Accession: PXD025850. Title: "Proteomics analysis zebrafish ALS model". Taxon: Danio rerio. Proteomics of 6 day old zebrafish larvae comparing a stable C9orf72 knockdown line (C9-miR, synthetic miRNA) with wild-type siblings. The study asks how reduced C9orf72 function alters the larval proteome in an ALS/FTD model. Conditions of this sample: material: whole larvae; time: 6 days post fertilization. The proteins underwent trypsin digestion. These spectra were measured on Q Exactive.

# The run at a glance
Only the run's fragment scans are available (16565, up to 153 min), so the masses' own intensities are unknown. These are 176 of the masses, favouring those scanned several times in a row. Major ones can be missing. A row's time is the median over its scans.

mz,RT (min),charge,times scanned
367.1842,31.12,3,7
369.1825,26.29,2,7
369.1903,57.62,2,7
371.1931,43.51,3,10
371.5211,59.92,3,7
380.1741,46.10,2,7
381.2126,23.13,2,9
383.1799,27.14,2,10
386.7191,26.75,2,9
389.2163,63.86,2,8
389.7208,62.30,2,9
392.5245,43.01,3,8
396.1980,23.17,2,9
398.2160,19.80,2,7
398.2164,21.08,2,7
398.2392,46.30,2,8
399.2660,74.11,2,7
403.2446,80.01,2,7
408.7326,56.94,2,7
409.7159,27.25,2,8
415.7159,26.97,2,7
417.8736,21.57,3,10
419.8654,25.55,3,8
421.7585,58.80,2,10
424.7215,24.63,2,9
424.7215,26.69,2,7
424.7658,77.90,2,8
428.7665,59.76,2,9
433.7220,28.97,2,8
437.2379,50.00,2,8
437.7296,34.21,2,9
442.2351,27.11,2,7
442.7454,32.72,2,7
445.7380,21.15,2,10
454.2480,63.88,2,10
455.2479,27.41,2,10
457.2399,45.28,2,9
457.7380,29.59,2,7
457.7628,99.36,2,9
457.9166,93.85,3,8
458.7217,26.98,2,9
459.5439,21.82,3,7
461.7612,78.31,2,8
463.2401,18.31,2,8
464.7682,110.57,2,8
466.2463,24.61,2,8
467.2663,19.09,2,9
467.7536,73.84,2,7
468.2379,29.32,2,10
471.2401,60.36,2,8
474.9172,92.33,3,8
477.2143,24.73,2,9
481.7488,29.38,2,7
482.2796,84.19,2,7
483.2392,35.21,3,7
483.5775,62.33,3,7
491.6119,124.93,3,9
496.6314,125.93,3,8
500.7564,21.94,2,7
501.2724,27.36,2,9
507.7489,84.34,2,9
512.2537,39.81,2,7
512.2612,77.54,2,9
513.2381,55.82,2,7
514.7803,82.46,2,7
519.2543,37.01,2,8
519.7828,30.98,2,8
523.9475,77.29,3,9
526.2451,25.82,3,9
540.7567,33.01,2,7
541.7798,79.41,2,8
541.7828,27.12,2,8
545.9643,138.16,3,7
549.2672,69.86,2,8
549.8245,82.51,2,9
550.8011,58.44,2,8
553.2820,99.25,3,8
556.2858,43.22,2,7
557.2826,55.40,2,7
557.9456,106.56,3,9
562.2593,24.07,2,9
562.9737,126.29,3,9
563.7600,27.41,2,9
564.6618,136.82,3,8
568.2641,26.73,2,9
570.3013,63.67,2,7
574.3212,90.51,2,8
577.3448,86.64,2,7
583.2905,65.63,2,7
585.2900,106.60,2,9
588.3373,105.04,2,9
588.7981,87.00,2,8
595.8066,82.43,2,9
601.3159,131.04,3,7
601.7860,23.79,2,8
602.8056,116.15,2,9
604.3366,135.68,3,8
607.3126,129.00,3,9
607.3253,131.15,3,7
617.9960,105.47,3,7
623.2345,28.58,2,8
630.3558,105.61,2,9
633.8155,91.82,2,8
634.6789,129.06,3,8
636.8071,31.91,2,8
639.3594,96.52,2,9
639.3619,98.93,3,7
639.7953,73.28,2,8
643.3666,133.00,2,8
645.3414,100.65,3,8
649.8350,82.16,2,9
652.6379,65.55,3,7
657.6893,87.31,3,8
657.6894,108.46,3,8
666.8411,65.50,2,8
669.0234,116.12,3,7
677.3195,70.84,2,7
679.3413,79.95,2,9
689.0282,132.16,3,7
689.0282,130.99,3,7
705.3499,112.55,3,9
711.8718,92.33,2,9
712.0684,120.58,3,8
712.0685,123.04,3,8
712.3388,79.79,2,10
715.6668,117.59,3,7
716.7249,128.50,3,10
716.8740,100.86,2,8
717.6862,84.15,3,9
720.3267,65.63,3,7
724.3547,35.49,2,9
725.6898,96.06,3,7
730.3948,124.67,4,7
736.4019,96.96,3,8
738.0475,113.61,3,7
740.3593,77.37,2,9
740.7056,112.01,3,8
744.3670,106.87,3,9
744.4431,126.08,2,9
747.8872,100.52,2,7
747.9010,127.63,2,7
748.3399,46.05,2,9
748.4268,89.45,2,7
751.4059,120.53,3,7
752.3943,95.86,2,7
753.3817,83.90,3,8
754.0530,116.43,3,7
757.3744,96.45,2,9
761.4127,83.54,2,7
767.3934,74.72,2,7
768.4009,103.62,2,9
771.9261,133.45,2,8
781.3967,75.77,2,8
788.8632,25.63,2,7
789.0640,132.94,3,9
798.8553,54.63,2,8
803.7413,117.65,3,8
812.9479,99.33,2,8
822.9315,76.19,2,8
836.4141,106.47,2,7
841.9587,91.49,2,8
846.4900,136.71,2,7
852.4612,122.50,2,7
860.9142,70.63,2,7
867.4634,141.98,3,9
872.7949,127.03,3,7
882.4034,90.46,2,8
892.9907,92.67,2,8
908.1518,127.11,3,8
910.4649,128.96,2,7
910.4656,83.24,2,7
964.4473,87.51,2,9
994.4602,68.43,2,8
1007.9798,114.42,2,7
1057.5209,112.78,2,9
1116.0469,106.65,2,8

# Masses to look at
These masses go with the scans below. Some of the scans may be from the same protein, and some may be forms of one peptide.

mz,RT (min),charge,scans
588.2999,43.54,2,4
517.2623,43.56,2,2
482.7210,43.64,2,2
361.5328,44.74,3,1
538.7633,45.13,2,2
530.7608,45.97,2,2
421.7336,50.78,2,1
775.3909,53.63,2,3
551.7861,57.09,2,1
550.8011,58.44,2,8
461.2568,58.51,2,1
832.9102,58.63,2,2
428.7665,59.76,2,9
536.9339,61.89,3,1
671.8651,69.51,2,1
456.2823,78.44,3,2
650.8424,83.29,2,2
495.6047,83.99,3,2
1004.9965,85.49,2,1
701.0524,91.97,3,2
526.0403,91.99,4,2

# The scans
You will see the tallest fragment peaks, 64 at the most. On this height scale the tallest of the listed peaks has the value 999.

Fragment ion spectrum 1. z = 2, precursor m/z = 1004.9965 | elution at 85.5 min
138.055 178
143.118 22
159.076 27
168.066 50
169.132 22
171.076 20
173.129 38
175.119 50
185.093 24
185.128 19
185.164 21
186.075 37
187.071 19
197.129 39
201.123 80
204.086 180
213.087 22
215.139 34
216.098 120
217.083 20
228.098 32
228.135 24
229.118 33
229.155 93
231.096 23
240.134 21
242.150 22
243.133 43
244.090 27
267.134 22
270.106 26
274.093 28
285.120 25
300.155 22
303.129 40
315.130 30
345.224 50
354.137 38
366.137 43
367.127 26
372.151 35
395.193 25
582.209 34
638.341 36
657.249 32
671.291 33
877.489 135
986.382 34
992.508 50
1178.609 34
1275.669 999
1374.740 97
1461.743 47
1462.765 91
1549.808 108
Assignments: 159.08: b2; 169.13: internal VP-CO; 175.12: y1; 185.09: internal PS; 197.13: internal VP; 216.10: internal SQ; 228.10: b3-H2O; 244.09: internal DQ; 285.12: internal SSQ-H2O; 303.13: internal SSQ; 315.13: b4-H2O; 345.22: y3; 638.34: y12^2; 877.49: y8; 992.51: y9; 1178.61: y11; 1275.67: y12; 1374.74: y13; 1461.74: y14
Proposed peptides:
* ASSSQSSVPSVDQFTGVGIR | 0.90
Protein: Structural maintenance of chromosomes protein (smc3, Q803N2)

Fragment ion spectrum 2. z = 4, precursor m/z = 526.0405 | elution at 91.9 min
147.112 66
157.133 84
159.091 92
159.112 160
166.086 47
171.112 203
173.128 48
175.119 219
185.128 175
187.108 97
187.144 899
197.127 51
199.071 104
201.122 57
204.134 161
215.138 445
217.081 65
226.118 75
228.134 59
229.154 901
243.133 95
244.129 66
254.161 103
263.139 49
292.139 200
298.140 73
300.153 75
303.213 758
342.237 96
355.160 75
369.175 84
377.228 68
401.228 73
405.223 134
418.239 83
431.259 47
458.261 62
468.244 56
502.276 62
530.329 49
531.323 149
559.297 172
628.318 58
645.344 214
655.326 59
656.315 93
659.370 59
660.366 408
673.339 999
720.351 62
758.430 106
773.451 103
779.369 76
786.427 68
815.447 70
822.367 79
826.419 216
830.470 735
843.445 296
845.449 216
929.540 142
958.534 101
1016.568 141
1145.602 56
Assignments: 159.11: internal SV-CO; 171.11: internal LG; 175.12: y1; 187.11: internal SV; 199.07: internal ES-H2O; 215.14: internal LE-CO; 217.08: internal ES; 228.13: internal NL; 243.13: internal LE; 244.13: internal DK; 254.16: b2; 300.15: internal GLE; 303.21: y2; 401.23: b3; 418.24: y3; 502.28: b4; 531.32: y4; 559.30: b5; 645.34: a6; 655.33: b6-H2O; 656.32: b6-NH3; 660.37: y5; 673.34: b6; 758.43: a7; 773.45: y6; 786.43: b7; 815.45: a8; 826.42: b8-NH3; 830.47: y7; 843.45: b8; 929.54: y8; 1016.57: y9
Proposed peptides:
* RPFTGNLGLESVGIELDKR | 0.99
Protein: Dihydrolipoyl dehydrogenase (dldh, Q803L1)

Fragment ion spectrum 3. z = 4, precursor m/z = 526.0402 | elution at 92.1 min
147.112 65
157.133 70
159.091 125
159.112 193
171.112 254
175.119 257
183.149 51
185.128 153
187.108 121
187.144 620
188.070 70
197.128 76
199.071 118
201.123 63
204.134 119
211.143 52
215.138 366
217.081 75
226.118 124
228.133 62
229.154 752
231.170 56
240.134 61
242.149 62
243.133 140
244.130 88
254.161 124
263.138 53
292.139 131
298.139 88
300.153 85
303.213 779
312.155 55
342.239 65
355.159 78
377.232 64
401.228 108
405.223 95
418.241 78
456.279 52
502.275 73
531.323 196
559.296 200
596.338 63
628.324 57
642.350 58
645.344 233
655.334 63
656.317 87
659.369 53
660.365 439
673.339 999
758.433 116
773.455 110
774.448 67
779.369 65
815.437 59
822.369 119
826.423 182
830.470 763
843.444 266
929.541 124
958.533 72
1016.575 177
The same precursor as scan 2 and at about the same time. Recurring here: that scan's y2, y3, y4, y5, y6, y7, y8 and y9.
Assignments: 159.11: internal SV-CO; 171.11: internal LG; 175.12: y1; 187.11: internal SV; 199.07: internal ES-H2O; 215.14: internal LE-CO; 217.08: internal ES; 228.13: internal NL; 243.13: internal LE; 244.13: internal DK; 254.16: b2; 300.15: internal GLE; 303.21: y2; 401.23: b3; 418.24: y3; 502.28: b4; 531.32: y4; 559.30: b5; 642.35: y5-H2O; 645.34: a6; 655.33: b6-H2O; 656.32: b6-NH3; 660.37: y5; 673.34: b6; 773.46: y6; 826.42: b8-NH3; 830.47: y7; 843.44: b8; 929.54: y8; 1016.58: y9
Proposed peptides:
* RPFTGNLGLESVGIELDKR | 0.99
Protein: Dihydrolipoyl dehydrogenase (dldh, Q803L1)

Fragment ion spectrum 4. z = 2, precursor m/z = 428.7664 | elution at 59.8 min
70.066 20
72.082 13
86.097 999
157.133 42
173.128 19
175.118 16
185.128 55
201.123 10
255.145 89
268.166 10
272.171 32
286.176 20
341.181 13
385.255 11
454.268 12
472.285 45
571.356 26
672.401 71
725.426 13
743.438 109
Assignments: 70.07: P immonium; 86.10: L/I immonium; 173.13: a2; 175.12: y1; 201.12: b2; 255.15: y2-NH3; 272.17: y2; 385.26: y3; 454.27: b5-H2O; 725.43: y7-H2O; 743.44: y7
Proposed peptides:
* LSGLTLPR | 0.90
Protein: Neural cell adhesion molecule 1 isoform X1 (ncam3, A0AC58HLI1)

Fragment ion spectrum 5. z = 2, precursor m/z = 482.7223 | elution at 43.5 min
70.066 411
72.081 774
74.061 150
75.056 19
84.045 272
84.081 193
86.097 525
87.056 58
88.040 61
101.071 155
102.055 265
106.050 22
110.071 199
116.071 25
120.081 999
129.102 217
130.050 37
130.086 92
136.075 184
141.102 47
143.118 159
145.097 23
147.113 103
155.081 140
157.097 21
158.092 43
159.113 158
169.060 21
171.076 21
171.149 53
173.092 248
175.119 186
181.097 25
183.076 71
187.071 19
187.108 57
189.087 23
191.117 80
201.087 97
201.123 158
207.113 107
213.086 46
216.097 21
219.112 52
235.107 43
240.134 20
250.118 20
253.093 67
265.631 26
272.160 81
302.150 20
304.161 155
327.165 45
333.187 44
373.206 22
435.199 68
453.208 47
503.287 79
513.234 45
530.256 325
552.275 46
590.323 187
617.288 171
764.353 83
Assignments: 70.07: P immonium; 84.05: E-H2O immonium; 102.06: a1; 120.08: F immonium; 158.09: y1-NH3; 173.09: a2; 175.12: y1; 183.08: b2-H2O; 201.09: b2; 265.63: y4^2; 304.16: y2; 513.23: y4-NH3; 530.26: y4; 617.29: y5; 764.35: y6
Proposed peptides:
* EAFSPEER | 0.98
Protein: 2-oxoadipate dehydrogenase complex component E1 (dhtkd1, Q5PRA2)

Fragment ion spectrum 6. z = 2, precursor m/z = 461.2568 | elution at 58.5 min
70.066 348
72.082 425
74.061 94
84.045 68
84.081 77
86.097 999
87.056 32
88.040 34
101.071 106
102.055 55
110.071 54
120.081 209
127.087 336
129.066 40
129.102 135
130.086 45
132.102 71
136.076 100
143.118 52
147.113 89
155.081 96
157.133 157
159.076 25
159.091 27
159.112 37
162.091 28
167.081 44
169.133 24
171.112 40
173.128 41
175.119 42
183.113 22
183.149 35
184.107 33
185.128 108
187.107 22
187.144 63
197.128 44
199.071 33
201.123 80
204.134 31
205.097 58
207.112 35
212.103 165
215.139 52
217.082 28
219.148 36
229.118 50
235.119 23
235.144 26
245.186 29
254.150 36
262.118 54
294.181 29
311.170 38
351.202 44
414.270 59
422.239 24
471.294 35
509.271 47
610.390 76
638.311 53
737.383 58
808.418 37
Assignments: 72.08: V immonium; 84.05: E-H2O immonium; 84.08: K-NH3 immonium; 86.10: L/I immonium; 101.07: internal AG-CO; 102.06: E immonium; 120.08: F immonium; 129.07: internal AG; 129.10: y1-H2O; 130.09: y1-NH3; 143.12: internal AV-CO; 147.11: y1; 157.13: a2; 159.08: internal SA; 171.11: internal AV; 185.13: b2; 199.07: internal ES-H2O; 201.12: internal VE-CO; 205.10: internal GF; 217.08: internal ES; 229.12: internal VE; 294.18: y2; 351.20: y3; 422.24: y4; 509.27: y5; 638.31: y6; 737.38: y7; 808.42: y8
Proposed peptides:
* LAVESAGFK | 0.99
Protein: Calpain-1 catalytic subunit (capn1a, A0AB32U468)

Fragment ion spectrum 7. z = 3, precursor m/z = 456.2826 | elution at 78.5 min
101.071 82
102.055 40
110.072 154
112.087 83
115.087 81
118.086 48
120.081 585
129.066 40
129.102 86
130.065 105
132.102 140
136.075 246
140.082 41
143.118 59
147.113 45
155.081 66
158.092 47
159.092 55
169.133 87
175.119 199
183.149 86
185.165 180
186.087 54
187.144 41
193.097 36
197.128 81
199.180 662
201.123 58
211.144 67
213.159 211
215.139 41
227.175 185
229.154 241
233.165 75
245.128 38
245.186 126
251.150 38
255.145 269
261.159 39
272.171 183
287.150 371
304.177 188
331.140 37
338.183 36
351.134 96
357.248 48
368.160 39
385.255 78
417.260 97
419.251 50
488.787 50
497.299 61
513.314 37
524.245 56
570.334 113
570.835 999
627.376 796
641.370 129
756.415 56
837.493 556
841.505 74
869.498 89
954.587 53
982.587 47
Assignments: 101.07: Q immonium; 112.09: R-NH3 immonium; 120.08: F immonium; 129.07: internal AG; 158.09: y1-NH3; 169.13: internal PV-CO; 175.12: y1; 183.15: internal LP-CO; 186.09: internal GQ; 197.13: internal PV; 199.18: a2; 211.14: internal LP; 227.18: b2; 233.17: internal LF-CO; 255.15: y2-NH3; 261.16: internal LF; 272.17: y2; 304.18: internal FR; 385.26: y3; 417.26: internal LFR; 419.25: y8^2; 488.79: y9-NH3^2; 497.30: y9^2; 513.31: y4; 570.33: y5; 570.84: y10^2; 627.38: y11^2; 641.37: y6; 837.49: y8; 954.59: a9; 982.59: b9
Proposed peptides:
* ILFRPVAGQLPR | 0.99
Protein: Prohibitin 1 isoform X1 (phb, A0AC58IDC6)

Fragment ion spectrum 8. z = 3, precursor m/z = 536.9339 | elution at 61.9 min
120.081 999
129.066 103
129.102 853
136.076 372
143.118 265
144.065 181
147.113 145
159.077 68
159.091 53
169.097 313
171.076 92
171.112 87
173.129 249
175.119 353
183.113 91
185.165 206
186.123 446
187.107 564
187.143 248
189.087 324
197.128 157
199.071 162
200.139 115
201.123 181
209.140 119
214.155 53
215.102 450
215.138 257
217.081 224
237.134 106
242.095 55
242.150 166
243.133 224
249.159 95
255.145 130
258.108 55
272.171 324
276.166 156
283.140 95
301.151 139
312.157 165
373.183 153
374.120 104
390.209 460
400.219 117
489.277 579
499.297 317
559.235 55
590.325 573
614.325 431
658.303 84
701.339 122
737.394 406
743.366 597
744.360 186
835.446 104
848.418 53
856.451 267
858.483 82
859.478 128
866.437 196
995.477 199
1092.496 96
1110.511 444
Assignments: 120.08: F immonium; 173.13: internal TV-CO; 175.12: y1; 183.11: internal TV-H2O; 186.12: internal GK; 187.11: a2; 201.12: internal TV; 215.10: b2; 276.17: y2; 301.15: internal GKD; 373.18: y3-NH3; 374.12: internal DEE; 390.21: y3; 400.22: internal DVGK; 489.28: y4; 590.33: y5; 737.39: y6; 848.42: y7-H2O; 866.44: y7; 995.48: y8; 1092.50: y9-H2O; 1110.51: y9
Proposed peptides:
* VDVGKDEEFTVNTR | 0.99
Protein: Filamin-C isoform X1 (flncb, A0AC58J9J5)

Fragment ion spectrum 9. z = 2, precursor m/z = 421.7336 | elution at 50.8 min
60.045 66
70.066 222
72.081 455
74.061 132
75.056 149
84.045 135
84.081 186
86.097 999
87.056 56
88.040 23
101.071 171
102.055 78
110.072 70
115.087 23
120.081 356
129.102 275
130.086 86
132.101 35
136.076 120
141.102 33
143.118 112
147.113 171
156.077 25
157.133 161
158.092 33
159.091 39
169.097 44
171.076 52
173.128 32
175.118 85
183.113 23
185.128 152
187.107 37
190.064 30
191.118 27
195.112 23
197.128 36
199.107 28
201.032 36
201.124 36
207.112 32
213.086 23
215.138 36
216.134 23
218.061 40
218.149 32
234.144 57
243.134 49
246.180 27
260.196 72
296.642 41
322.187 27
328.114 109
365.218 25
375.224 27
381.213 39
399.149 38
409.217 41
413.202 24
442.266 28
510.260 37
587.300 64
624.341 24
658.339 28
Assignments: 70.07: P immonium; 84.08: K-NH3 immonium; 86.10: L/I immonium; 88.04: D immonium; 129.10: y1-H2O; 130.09: y1-NH3; 147.11: y1; 157.13: a2; 185.13: b2; 260.20: y2; 328.11: internal PDD; 375.22: y3; 399.15: internal APDD; 587.30: y5; 658.34: y6
Proposed peptides:
* LAAPDDIK | 0.99
Protein: Alpha-1,4 glucan phosphorylase (pygma, Q503C7)

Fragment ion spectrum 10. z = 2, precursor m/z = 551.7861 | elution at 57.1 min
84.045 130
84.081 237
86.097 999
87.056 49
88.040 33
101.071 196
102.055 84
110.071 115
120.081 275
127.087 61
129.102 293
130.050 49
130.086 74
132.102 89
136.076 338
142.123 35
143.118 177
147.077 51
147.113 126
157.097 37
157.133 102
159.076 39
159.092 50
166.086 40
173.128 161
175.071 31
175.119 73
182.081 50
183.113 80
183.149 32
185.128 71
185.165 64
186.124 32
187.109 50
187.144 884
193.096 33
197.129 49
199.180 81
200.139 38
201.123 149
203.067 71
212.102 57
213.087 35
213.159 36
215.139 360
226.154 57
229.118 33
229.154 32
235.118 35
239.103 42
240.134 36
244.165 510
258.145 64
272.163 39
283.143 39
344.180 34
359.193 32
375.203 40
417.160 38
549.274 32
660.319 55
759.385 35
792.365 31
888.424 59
Assignments: 84.05: E-H2O immonium; 84.08: K-NH3 immonium; 86.10: L/I immonium; 88.04: D immonium; 102.06: E immonium; 129.10: y1-H2O; 130.09: y1-NH3; 147.11: y1; 175.07: internal SD-CO; 187.11: internal VS; 187.14: a2; 197.13: b2-H2O; 201.12: internal EV-CO; 203.07: internal SD; 213.09: internal DP; 215.14: b2; 226.15: y2-H2O; 229.12: internal EV; 244.17: y2; 344.18: b3; 359.19: y3; 417.16: internal SDVD; 660.32: y6; 759.39: y7; 888.42: y8
Proposed peptides:
* TIEVSDVDPK | 0.99
Protein: Calcium channel, voltage-dependent, gamma subunit 6a isoform X1 (cacng6a, A0AC58HX17)

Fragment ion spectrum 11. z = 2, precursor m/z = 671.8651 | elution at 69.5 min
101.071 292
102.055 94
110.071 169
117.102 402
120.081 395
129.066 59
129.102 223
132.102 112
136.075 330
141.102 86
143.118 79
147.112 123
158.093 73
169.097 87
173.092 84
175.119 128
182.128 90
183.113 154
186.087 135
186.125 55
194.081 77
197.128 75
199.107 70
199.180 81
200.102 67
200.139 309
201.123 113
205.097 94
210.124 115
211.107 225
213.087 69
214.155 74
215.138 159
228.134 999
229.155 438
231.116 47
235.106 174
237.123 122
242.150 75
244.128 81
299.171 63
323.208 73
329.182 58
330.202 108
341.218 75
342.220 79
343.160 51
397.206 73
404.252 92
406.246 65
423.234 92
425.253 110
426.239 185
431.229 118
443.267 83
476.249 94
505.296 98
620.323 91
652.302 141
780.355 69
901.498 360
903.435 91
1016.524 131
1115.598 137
Assignments: 101.07: Q immonium; 129.10: y1-H2O; 147.11: y1; 200.14: a2; 210.12: b2-H2O; 211.11: b2-NH3; 228.13: b2; 343.16: internal QVD; 397.21: internal DPAL; 404.25: y4; 505.30: y5; 620.32: y6; 901.50: y9; 1016.52: y10; 1115.60: y11
Proposed peptides:
* VQVDPALDTSGIK | 0.99
Protein: Filamin-C isoform X1 (flncb, A0AC58J9J5)

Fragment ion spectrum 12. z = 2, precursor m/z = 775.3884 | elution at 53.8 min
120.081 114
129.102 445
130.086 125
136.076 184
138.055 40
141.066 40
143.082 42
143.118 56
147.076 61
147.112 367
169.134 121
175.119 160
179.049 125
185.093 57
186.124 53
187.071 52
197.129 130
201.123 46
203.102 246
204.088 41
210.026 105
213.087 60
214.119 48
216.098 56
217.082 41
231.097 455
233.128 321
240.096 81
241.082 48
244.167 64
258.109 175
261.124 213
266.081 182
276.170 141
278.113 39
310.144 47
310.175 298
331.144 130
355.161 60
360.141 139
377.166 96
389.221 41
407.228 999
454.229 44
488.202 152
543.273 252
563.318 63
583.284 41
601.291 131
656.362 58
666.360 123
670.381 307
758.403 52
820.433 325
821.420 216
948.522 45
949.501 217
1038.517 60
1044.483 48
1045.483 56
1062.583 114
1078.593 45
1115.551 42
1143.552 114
Assignments: 129.10: y1-H2O; 130.09: y1-NH3; 136.08: Y immonium; 147.11: y1; 169.13: internal VP-CO; 187.07: internal EG; 197.13: internal VP; 203.10: a2; 213.09: b2-H2O; 231.10: b2; 233.13: internal PY-CO; 240.10: internal EQ-H2O; 258.11: internal EQ; 261.12: internal PY; 310.18: y2; 360.14: b3; 389.22: y3-H2O; 407.23: y3; 488.20: b4; 563.32: y5; 601.29: b5; 949.50: y8; 1044.48: b9; 1045.48: b9 iso1; 1062.58: y9; 1115.55: a10; 1143.55: b10
Proposed peptides:
* TEEQLKEEGVPYK | 0.99
Protein: Dihydrolipoyl dehydrogenase (dldh, Q803L1)

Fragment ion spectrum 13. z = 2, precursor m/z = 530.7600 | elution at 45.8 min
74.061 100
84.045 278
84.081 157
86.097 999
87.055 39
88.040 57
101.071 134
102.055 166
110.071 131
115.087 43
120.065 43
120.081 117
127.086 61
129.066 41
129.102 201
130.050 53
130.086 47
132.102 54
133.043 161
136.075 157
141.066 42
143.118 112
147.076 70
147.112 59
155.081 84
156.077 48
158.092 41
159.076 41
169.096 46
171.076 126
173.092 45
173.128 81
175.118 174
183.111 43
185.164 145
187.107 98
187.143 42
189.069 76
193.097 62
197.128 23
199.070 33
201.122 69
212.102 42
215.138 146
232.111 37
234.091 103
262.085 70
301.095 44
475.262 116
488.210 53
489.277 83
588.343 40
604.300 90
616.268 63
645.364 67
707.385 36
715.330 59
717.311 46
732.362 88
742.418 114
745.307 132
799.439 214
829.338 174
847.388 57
Assignments: 74.06: T immonium; 86.10: L/I immonium; 133.04: a1; 158.09: y1-NH3; 175.12: y1; 212.10: internal GPG; 234.09: a2; 262.09: b2; 301.10: b3-H2O; 475.26: y5; 588.34: y6; 645.36: y7; 742.42: y8; 799.44: y9
Proposed peptides:
* C(cam)TGPGLGSGVR | 0.90
Protein: Filamin-C isoform X1 (flncb, A0AC58J9J5)

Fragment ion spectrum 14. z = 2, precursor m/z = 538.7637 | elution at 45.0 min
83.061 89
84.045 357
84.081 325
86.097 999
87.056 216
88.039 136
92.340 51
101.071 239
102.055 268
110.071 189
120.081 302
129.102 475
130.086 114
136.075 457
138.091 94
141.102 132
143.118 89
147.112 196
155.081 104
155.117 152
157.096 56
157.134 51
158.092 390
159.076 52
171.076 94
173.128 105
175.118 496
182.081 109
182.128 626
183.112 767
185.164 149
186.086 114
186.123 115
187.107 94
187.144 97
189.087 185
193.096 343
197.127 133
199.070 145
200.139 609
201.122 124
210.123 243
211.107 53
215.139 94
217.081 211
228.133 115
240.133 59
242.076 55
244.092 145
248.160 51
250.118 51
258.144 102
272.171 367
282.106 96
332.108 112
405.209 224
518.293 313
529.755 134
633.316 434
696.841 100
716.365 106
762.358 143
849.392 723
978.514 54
Assignments: 84.05: E-H2O immonium; 86.10: L/I immonium; 88.04: D immonium; 101.07: a1; 102.06: E immonium; 158.09: y1-NH3; 175.12: y1; 200.14: a2; 210.12: b2-H2O; 211.11: b2-NH3; 228.13: b2; 332.11: internal SED; 405.21: y3; 518.29: y4; 529.76: precursor-H2O^2; 633.32: y5; 762.36: y6; 849.39: y7
Proposed peptides:
* QVSEDLTER | 0.99
Protein: Prohibitin 1 isoform X1 (phb, A0AC58IDC6)

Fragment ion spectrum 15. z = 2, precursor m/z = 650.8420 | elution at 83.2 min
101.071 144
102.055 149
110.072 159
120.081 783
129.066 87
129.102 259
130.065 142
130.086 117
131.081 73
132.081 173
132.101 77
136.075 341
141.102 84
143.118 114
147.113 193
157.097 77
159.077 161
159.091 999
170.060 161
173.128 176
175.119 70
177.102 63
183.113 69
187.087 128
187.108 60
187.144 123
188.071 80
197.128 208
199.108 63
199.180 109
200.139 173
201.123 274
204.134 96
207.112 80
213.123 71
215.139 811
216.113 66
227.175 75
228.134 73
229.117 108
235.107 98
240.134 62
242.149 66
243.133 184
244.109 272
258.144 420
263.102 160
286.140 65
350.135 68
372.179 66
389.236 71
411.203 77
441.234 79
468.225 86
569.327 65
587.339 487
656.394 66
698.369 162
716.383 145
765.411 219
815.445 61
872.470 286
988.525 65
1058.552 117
Assignments: 102.06: a1; 129.10: y1-H2O; 130.09: y1-NH3; 147.11: y1; 157.10: internal GV; 159.09: W immonium; 199.11: internal PT; 201.12: internal VE-CO; 215.14: a2; 216.11: internal WG-CO; 229.12: internal VE; 243.13: b2; 244.11: internal WG; 258.14: y2-H2O; 286.14: internal GVE; 389.24: y3; 411.20: b3-H2O; 441.23: internal EPTL; 468.23: b4-H2O; 569.33: y5-H2O; 587.34: y5; 698.37: y6-H2O; 716.38: y6; 815.45: y7; 872.47: y8; 1058.55: y9
Proposed peptides:
* EIWGVEPTLEK | 0.99
Protein: Alpha-1,4 glucan phosphorylase (pygma, Q503C7)

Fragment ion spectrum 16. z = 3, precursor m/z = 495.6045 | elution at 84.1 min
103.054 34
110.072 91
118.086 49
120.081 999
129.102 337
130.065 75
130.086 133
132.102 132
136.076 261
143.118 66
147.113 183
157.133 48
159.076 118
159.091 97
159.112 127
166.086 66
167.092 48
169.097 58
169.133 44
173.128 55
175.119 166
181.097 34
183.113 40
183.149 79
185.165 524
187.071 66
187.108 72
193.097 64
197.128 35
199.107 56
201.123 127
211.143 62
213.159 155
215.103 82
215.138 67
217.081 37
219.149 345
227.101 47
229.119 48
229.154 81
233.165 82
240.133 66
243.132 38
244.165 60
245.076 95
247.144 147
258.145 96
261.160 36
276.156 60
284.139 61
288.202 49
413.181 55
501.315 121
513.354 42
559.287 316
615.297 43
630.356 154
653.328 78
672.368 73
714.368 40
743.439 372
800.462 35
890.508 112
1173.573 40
Assignments: 129.10: y1-H2O; 130.09: y1-NH3; 147.11: y1; 159.09: W immonium; 185.17: a2; 213.16: b2; 258.15: y2-H2O; 276.16: y2; 413.18: internal PWE; 559.29: y4; 672.37: y5; 800.46: y6; 1173.57: y9
Proposed peptides:
* VLVDEEKLPWEK | 0.99
Protein: Alpha-1,4 glucan phosphorylase (pygma, Q503C7)
Further peaks fit a co-eluting peptide: VFLENVIR, 2+, precursor 495.29. Ions: 175.12: y1; 247.14: b2; 288.20: y2; 501.32: y4; 630.36: y5; 743.44: y6; 890.51: y7

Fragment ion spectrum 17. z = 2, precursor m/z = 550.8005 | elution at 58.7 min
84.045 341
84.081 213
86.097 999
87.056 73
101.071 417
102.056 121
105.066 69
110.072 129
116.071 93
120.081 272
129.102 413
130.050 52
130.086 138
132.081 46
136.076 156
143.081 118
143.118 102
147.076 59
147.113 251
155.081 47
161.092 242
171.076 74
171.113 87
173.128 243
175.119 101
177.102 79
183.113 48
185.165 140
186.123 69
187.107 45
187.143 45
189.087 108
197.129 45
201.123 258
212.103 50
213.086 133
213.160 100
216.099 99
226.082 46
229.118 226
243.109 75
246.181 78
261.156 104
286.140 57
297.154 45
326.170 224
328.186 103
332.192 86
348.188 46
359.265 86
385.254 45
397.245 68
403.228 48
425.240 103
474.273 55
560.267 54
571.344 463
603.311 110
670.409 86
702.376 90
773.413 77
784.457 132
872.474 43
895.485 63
Assignments: 84.05: E-H2O immonium; 84.08: K-NH3 immonium; 86.10: L/I immonium; 102.06: E immonium; 129.10: y1-H2O; 130.09: y1-NH3; 147.11: y1; 186.12: y2-H2O; 187.11: y2-NH3; 201.12: a2; 229.12: b2; 261.16: y3; 286.14: internal DVA; 328.19: b3; 332.19: y4; 403.23: y5; 603.31: y7; 702.38: y8; 773.41: y9; 872.47: y10
Proposed peptides:
* IDVAVEAAAGGK | 0.99
Protein: Dihydrolipoyl dehydrogenase (dldh, Q803L1)
Further peaks fit a co-eluting peptide: TSQNVPDLVK, 2+, precursor 550.80. Ions: 189.09: b2; 246.18: y2; 359.27: y3; 571.34: y5; 670.41: y6; 784.46: y7

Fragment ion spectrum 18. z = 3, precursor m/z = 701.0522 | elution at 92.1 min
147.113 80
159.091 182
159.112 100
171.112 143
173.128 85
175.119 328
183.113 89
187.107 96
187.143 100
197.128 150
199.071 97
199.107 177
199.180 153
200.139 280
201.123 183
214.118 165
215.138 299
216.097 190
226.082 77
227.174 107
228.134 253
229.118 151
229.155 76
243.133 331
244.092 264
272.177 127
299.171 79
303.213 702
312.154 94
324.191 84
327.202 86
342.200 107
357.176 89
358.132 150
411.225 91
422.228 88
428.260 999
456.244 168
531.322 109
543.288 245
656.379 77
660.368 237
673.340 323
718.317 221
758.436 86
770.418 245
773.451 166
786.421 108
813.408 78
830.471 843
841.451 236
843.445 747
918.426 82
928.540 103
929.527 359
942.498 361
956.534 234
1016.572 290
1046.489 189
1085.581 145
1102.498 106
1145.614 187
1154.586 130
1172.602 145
The same neutral mass as scan 2, at another charge and at about the same time. The peaks in common include that scan's y1, y2, y4, y5, y6, y7, y8 and y9.
Assignments: 159.11: internal SV-CO; 171.11: internal LG; 175.12: y1; 187.11: internal SV; 201.12: internal LD-CO; 228.13: internal NL; 229.12: internal LD; 243.13: b4-NH3^2; 303.21: y2; 422.23: b8^2; 531.32: y4; 543.29: b10^2; 660.37: y5; 673.34: b6; 773.45: y6; 786.42: b7; 830.47: y7; 843.45: b8; 928.54: a9; 929.53: y8; 956.53: b9; 1016.57: y9; 1085.58: b10; 1145.61: y10; 1154.59: b11-H2O; 1172.60: b11
Proposed peptides:
* RPFTGNLGLESVGIELDKR | 0.99
Protein: Dihydrolipoyl dehydrogenase (dldh, Q803L1)
Further peaks fit a co-eluting peptide: KAC(cam)ADATLSQITANIDPVGR, 3+, precursor 701.03. Ions: 200.14: b2; 428.26: y4; 718.32: b7; 770.42: y7; 841.45: y8; 918.43: b9; 942.50: y9; 1046.49: b10

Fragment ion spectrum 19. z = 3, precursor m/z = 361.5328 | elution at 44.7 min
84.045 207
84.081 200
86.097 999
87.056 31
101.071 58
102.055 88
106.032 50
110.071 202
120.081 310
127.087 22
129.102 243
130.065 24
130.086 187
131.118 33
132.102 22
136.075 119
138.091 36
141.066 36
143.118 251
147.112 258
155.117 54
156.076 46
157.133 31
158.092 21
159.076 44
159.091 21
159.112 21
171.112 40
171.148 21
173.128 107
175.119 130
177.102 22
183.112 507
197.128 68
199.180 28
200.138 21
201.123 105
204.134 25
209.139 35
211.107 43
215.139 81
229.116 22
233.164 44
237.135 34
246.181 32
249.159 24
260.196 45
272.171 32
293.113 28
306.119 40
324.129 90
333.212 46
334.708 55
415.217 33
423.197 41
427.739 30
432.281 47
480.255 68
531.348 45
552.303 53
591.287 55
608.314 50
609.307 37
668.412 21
Assignments: 84.05: E-H2O immonium; 84.08: K-NH3 immonium; 102.06: a1; 110.07: H immonium; 129.10: y1-H2O; 130.09: y1-NH3; 147.11: y1; 201.12: a2; 211.11: b2-H2O; 229.12: b2; 246.18: y2; 306.12: internal GEH-H2O; 324.13: internal GEH; 333.21: y3; 334.71: y6^2; 423.20: internal VGEH; 427.74: y8^2; 432.28: y4; 531.35: y5; 668.41: y6
Proposed peptides:
* EVGEHVVSVK | 0.99
Protein: Filamin-C isoform X1 (flncb, A0AC58J9J5)

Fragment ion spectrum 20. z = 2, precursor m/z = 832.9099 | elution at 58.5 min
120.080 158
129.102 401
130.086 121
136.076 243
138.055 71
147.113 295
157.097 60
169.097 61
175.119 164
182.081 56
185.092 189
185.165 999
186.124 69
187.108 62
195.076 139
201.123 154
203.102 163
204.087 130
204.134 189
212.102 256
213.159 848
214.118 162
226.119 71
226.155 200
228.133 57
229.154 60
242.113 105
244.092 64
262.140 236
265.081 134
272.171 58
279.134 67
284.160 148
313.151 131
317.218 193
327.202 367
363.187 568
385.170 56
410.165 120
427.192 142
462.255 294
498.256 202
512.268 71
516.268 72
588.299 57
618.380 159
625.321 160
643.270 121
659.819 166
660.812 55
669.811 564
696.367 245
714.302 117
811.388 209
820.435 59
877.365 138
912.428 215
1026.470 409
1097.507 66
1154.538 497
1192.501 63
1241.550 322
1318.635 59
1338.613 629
Assignments: 129.10: y1-H2O; 130.09: y1-NH3; 136.08: Y immonium; 147.11: y1; 157.10: internal PS-CO; 185.09: internal PS; 185.17: a2; 186.12: internal VN-CO; 201.12: internal VT; 212.10: internal NP; 213.16: b2; 214.12: internal VN; 242.11: internal PSG; 262.14: y2; 313.15: internal PSGA; 327.20: b3; 363.19: y3; 427.19: internal PSGAN; 462.26: y4; 625.32: y5; 660.81: y13-H2O^2; 669.81: y13^2; 811.39: y7; 912.43: y8; 1026.47: y9; 1097.51: y10; 1154.54: y11; 1241.55: y12; 1338.61: y13
Proposed peptides:
* IVNPSGANTDAYVTDK | 0.99
Protein: Filamin-C isoform X1 (flncb, A0AC58J9J5)

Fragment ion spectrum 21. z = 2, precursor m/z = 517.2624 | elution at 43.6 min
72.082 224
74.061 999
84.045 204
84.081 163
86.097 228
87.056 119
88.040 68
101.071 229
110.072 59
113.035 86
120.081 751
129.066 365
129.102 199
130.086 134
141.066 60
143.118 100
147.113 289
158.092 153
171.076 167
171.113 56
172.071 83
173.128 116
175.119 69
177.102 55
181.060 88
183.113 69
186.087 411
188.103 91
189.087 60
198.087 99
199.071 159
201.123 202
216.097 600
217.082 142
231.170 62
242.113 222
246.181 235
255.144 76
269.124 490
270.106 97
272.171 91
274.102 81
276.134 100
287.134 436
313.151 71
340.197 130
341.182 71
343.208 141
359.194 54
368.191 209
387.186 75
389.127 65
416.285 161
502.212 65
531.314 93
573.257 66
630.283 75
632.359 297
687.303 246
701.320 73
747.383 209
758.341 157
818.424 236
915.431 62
Assignments: 72.08: V immonium; 74.06: a1; 84.08: K-NH3 immonium; 86.10: L/I immonium; 87.06: N immonium; 88.04: D immonium; 129.10: y1-H2O; 130.09: y1-NH3; 143.12: internal GL-CO; 147.11: y1; 158.09: internal NA-CO; 171.11: internal GL; 186.09: internal NA; 188.10: a2; 189.09: internal DT-CO; 198.09: b2-H2O; 199.07: b2-NH3; 216.10: b2; 217.08: internal DT; 246.18: y2; 269.12: b3-H2O; 270.11: b3-NH3; 274.10: internal TDG; 287.13: b3; 387.19: internal TDGL; 389.13: internal DTDG; 416.29: y4; 531.31: y5; 632.36: y6; 747.38: y7; 818.42: y8; 915.43: y9-NH3
Proposed peptides:
* TNADTDGLVK | 0.99
Protein: Dihydrolipoyl dehydrogenase (dldh, Q803L1)

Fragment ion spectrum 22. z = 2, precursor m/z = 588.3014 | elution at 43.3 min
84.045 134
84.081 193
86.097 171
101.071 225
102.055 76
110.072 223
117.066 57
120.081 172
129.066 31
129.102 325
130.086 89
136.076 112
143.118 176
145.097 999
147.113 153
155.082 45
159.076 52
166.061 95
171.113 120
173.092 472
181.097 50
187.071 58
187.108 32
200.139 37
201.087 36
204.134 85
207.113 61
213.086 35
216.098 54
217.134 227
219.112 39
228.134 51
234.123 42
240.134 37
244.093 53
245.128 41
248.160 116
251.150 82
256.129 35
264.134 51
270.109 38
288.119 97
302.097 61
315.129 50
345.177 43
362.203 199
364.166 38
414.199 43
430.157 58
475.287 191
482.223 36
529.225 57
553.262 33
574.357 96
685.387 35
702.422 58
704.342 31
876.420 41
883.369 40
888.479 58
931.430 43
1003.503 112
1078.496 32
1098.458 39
Assignments: 84.05: E-H2O immonium; 84.08: K-NH3 immonium; 86.10: L/I immonium; 101.07: Q immonium; 102.06: E immonium; 129.10: y1-H2O; 130.09: y1-NH3; 145.10: a2; 147.11: y1; 155.08: b2-H2O; 159.08: internal AD-CO; 173.09: b2; 187.07: internal AD; 200.14: internal QV-CO; 216.10: internal NT; 228.13: internal QV; 244.09: internal ADG; 248.16: y2; 270.11: b3-H2O; 288.12: b3; 302.10: internal DGE; 315.13: internal GEQ; 345.18: y3-NH3; 362.20: y3; 414.20: internal GEQV; 430.16: internal DGEQ; 475.29: y4; 574.36: y5; 685.39: y6-NH3; 888.48: y8; 1003.50: y9
Proposed peptides:
* TADGEQVINTK | 0.99
Protein: Dihydrolipoyl dehydrogenase (dldh, Q803L1)

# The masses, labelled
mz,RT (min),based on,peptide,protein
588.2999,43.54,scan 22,TADGEQVINTK,dldh
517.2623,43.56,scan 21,TNADTDGLVK,dldh
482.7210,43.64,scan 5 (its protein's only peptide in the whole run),EAFSPEER,dhtkd1 (rests on one peptide)
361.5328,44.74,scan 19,EVGEHVVSVK,flncb
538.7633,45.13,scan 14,QVSEDLTER,phb
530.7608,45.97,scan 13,C(cam)TGPGLGSGVR,flncb
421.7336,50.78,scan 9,LAAPDDIK,pygma
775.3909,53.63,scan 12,TEEQLKEEGVPYK,dldh
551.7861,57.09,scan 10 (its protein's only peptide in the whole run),TIEVSDVDPK,cacng6a (rests on one peptide)
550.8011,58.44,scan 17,IDVAVEAAAGGK,dldh
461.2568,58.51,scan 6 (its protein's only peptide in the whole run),LAVESAGFK,capn1a (rests on one peptide)
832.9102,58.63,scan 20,IVNPSGANTDAYVTDK,flncb
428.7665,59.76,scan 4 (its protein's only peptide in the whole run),LSGLTLPR,ncam3 (rests on one peptide)
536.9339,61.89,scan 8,VDVGKDEEFTVNTR,flncb
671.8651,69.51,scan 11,VQVDPALDTSGIK,flncb
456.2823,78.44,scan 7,ILFRPVAGQLPR,phb
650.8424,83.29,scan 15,EIWGVEPTLEK,pygma
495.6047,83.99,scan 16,VLVDEEKLPWEK,pygma
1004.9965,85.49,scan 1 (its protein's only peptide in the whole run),ASSSQSSVPSVDQFTGVGIR,smc3 (rests on one peptide)
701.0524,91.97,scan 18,RPFTGNLGLESVGIELDKR,dldh
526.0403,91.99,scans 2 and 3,RPFTGNLGLESVGIELDKR,dldh

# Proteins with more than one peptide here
- Scans 2, 3, 12, 17, 18, 21 and 22: 5 peptides of Dihydrolipoyl dehydrogenase (dldh, Q803L1). These scans cover residues 165-175, 287-298, 314-332, 403-415 and 429-438 of its 507 residues.
- Scans 7 and 14: 2 peptides of Prohibitin 1 isoform X1 (phb, A0AC58IDC6). These scans cover residues 93-104 and 148-156 of its 271 residues.
- Scans 8, 11, 13, 19 and 20: 5 peptides of Filamin-C isoform X1 (flncb, A0AC58J9J5). These scans cover residues 1028-1041, 1292-1304, 1342-1357, 1498-1508 and 2057-2066 of its 2773 residues.
- Scans 9, 15 and 16: 3 peptides of Alpha-1,4 glucan phosphorylase (pygma, Q503C7). These scans cover residues 353-364 and 824-842 of its 842 residues.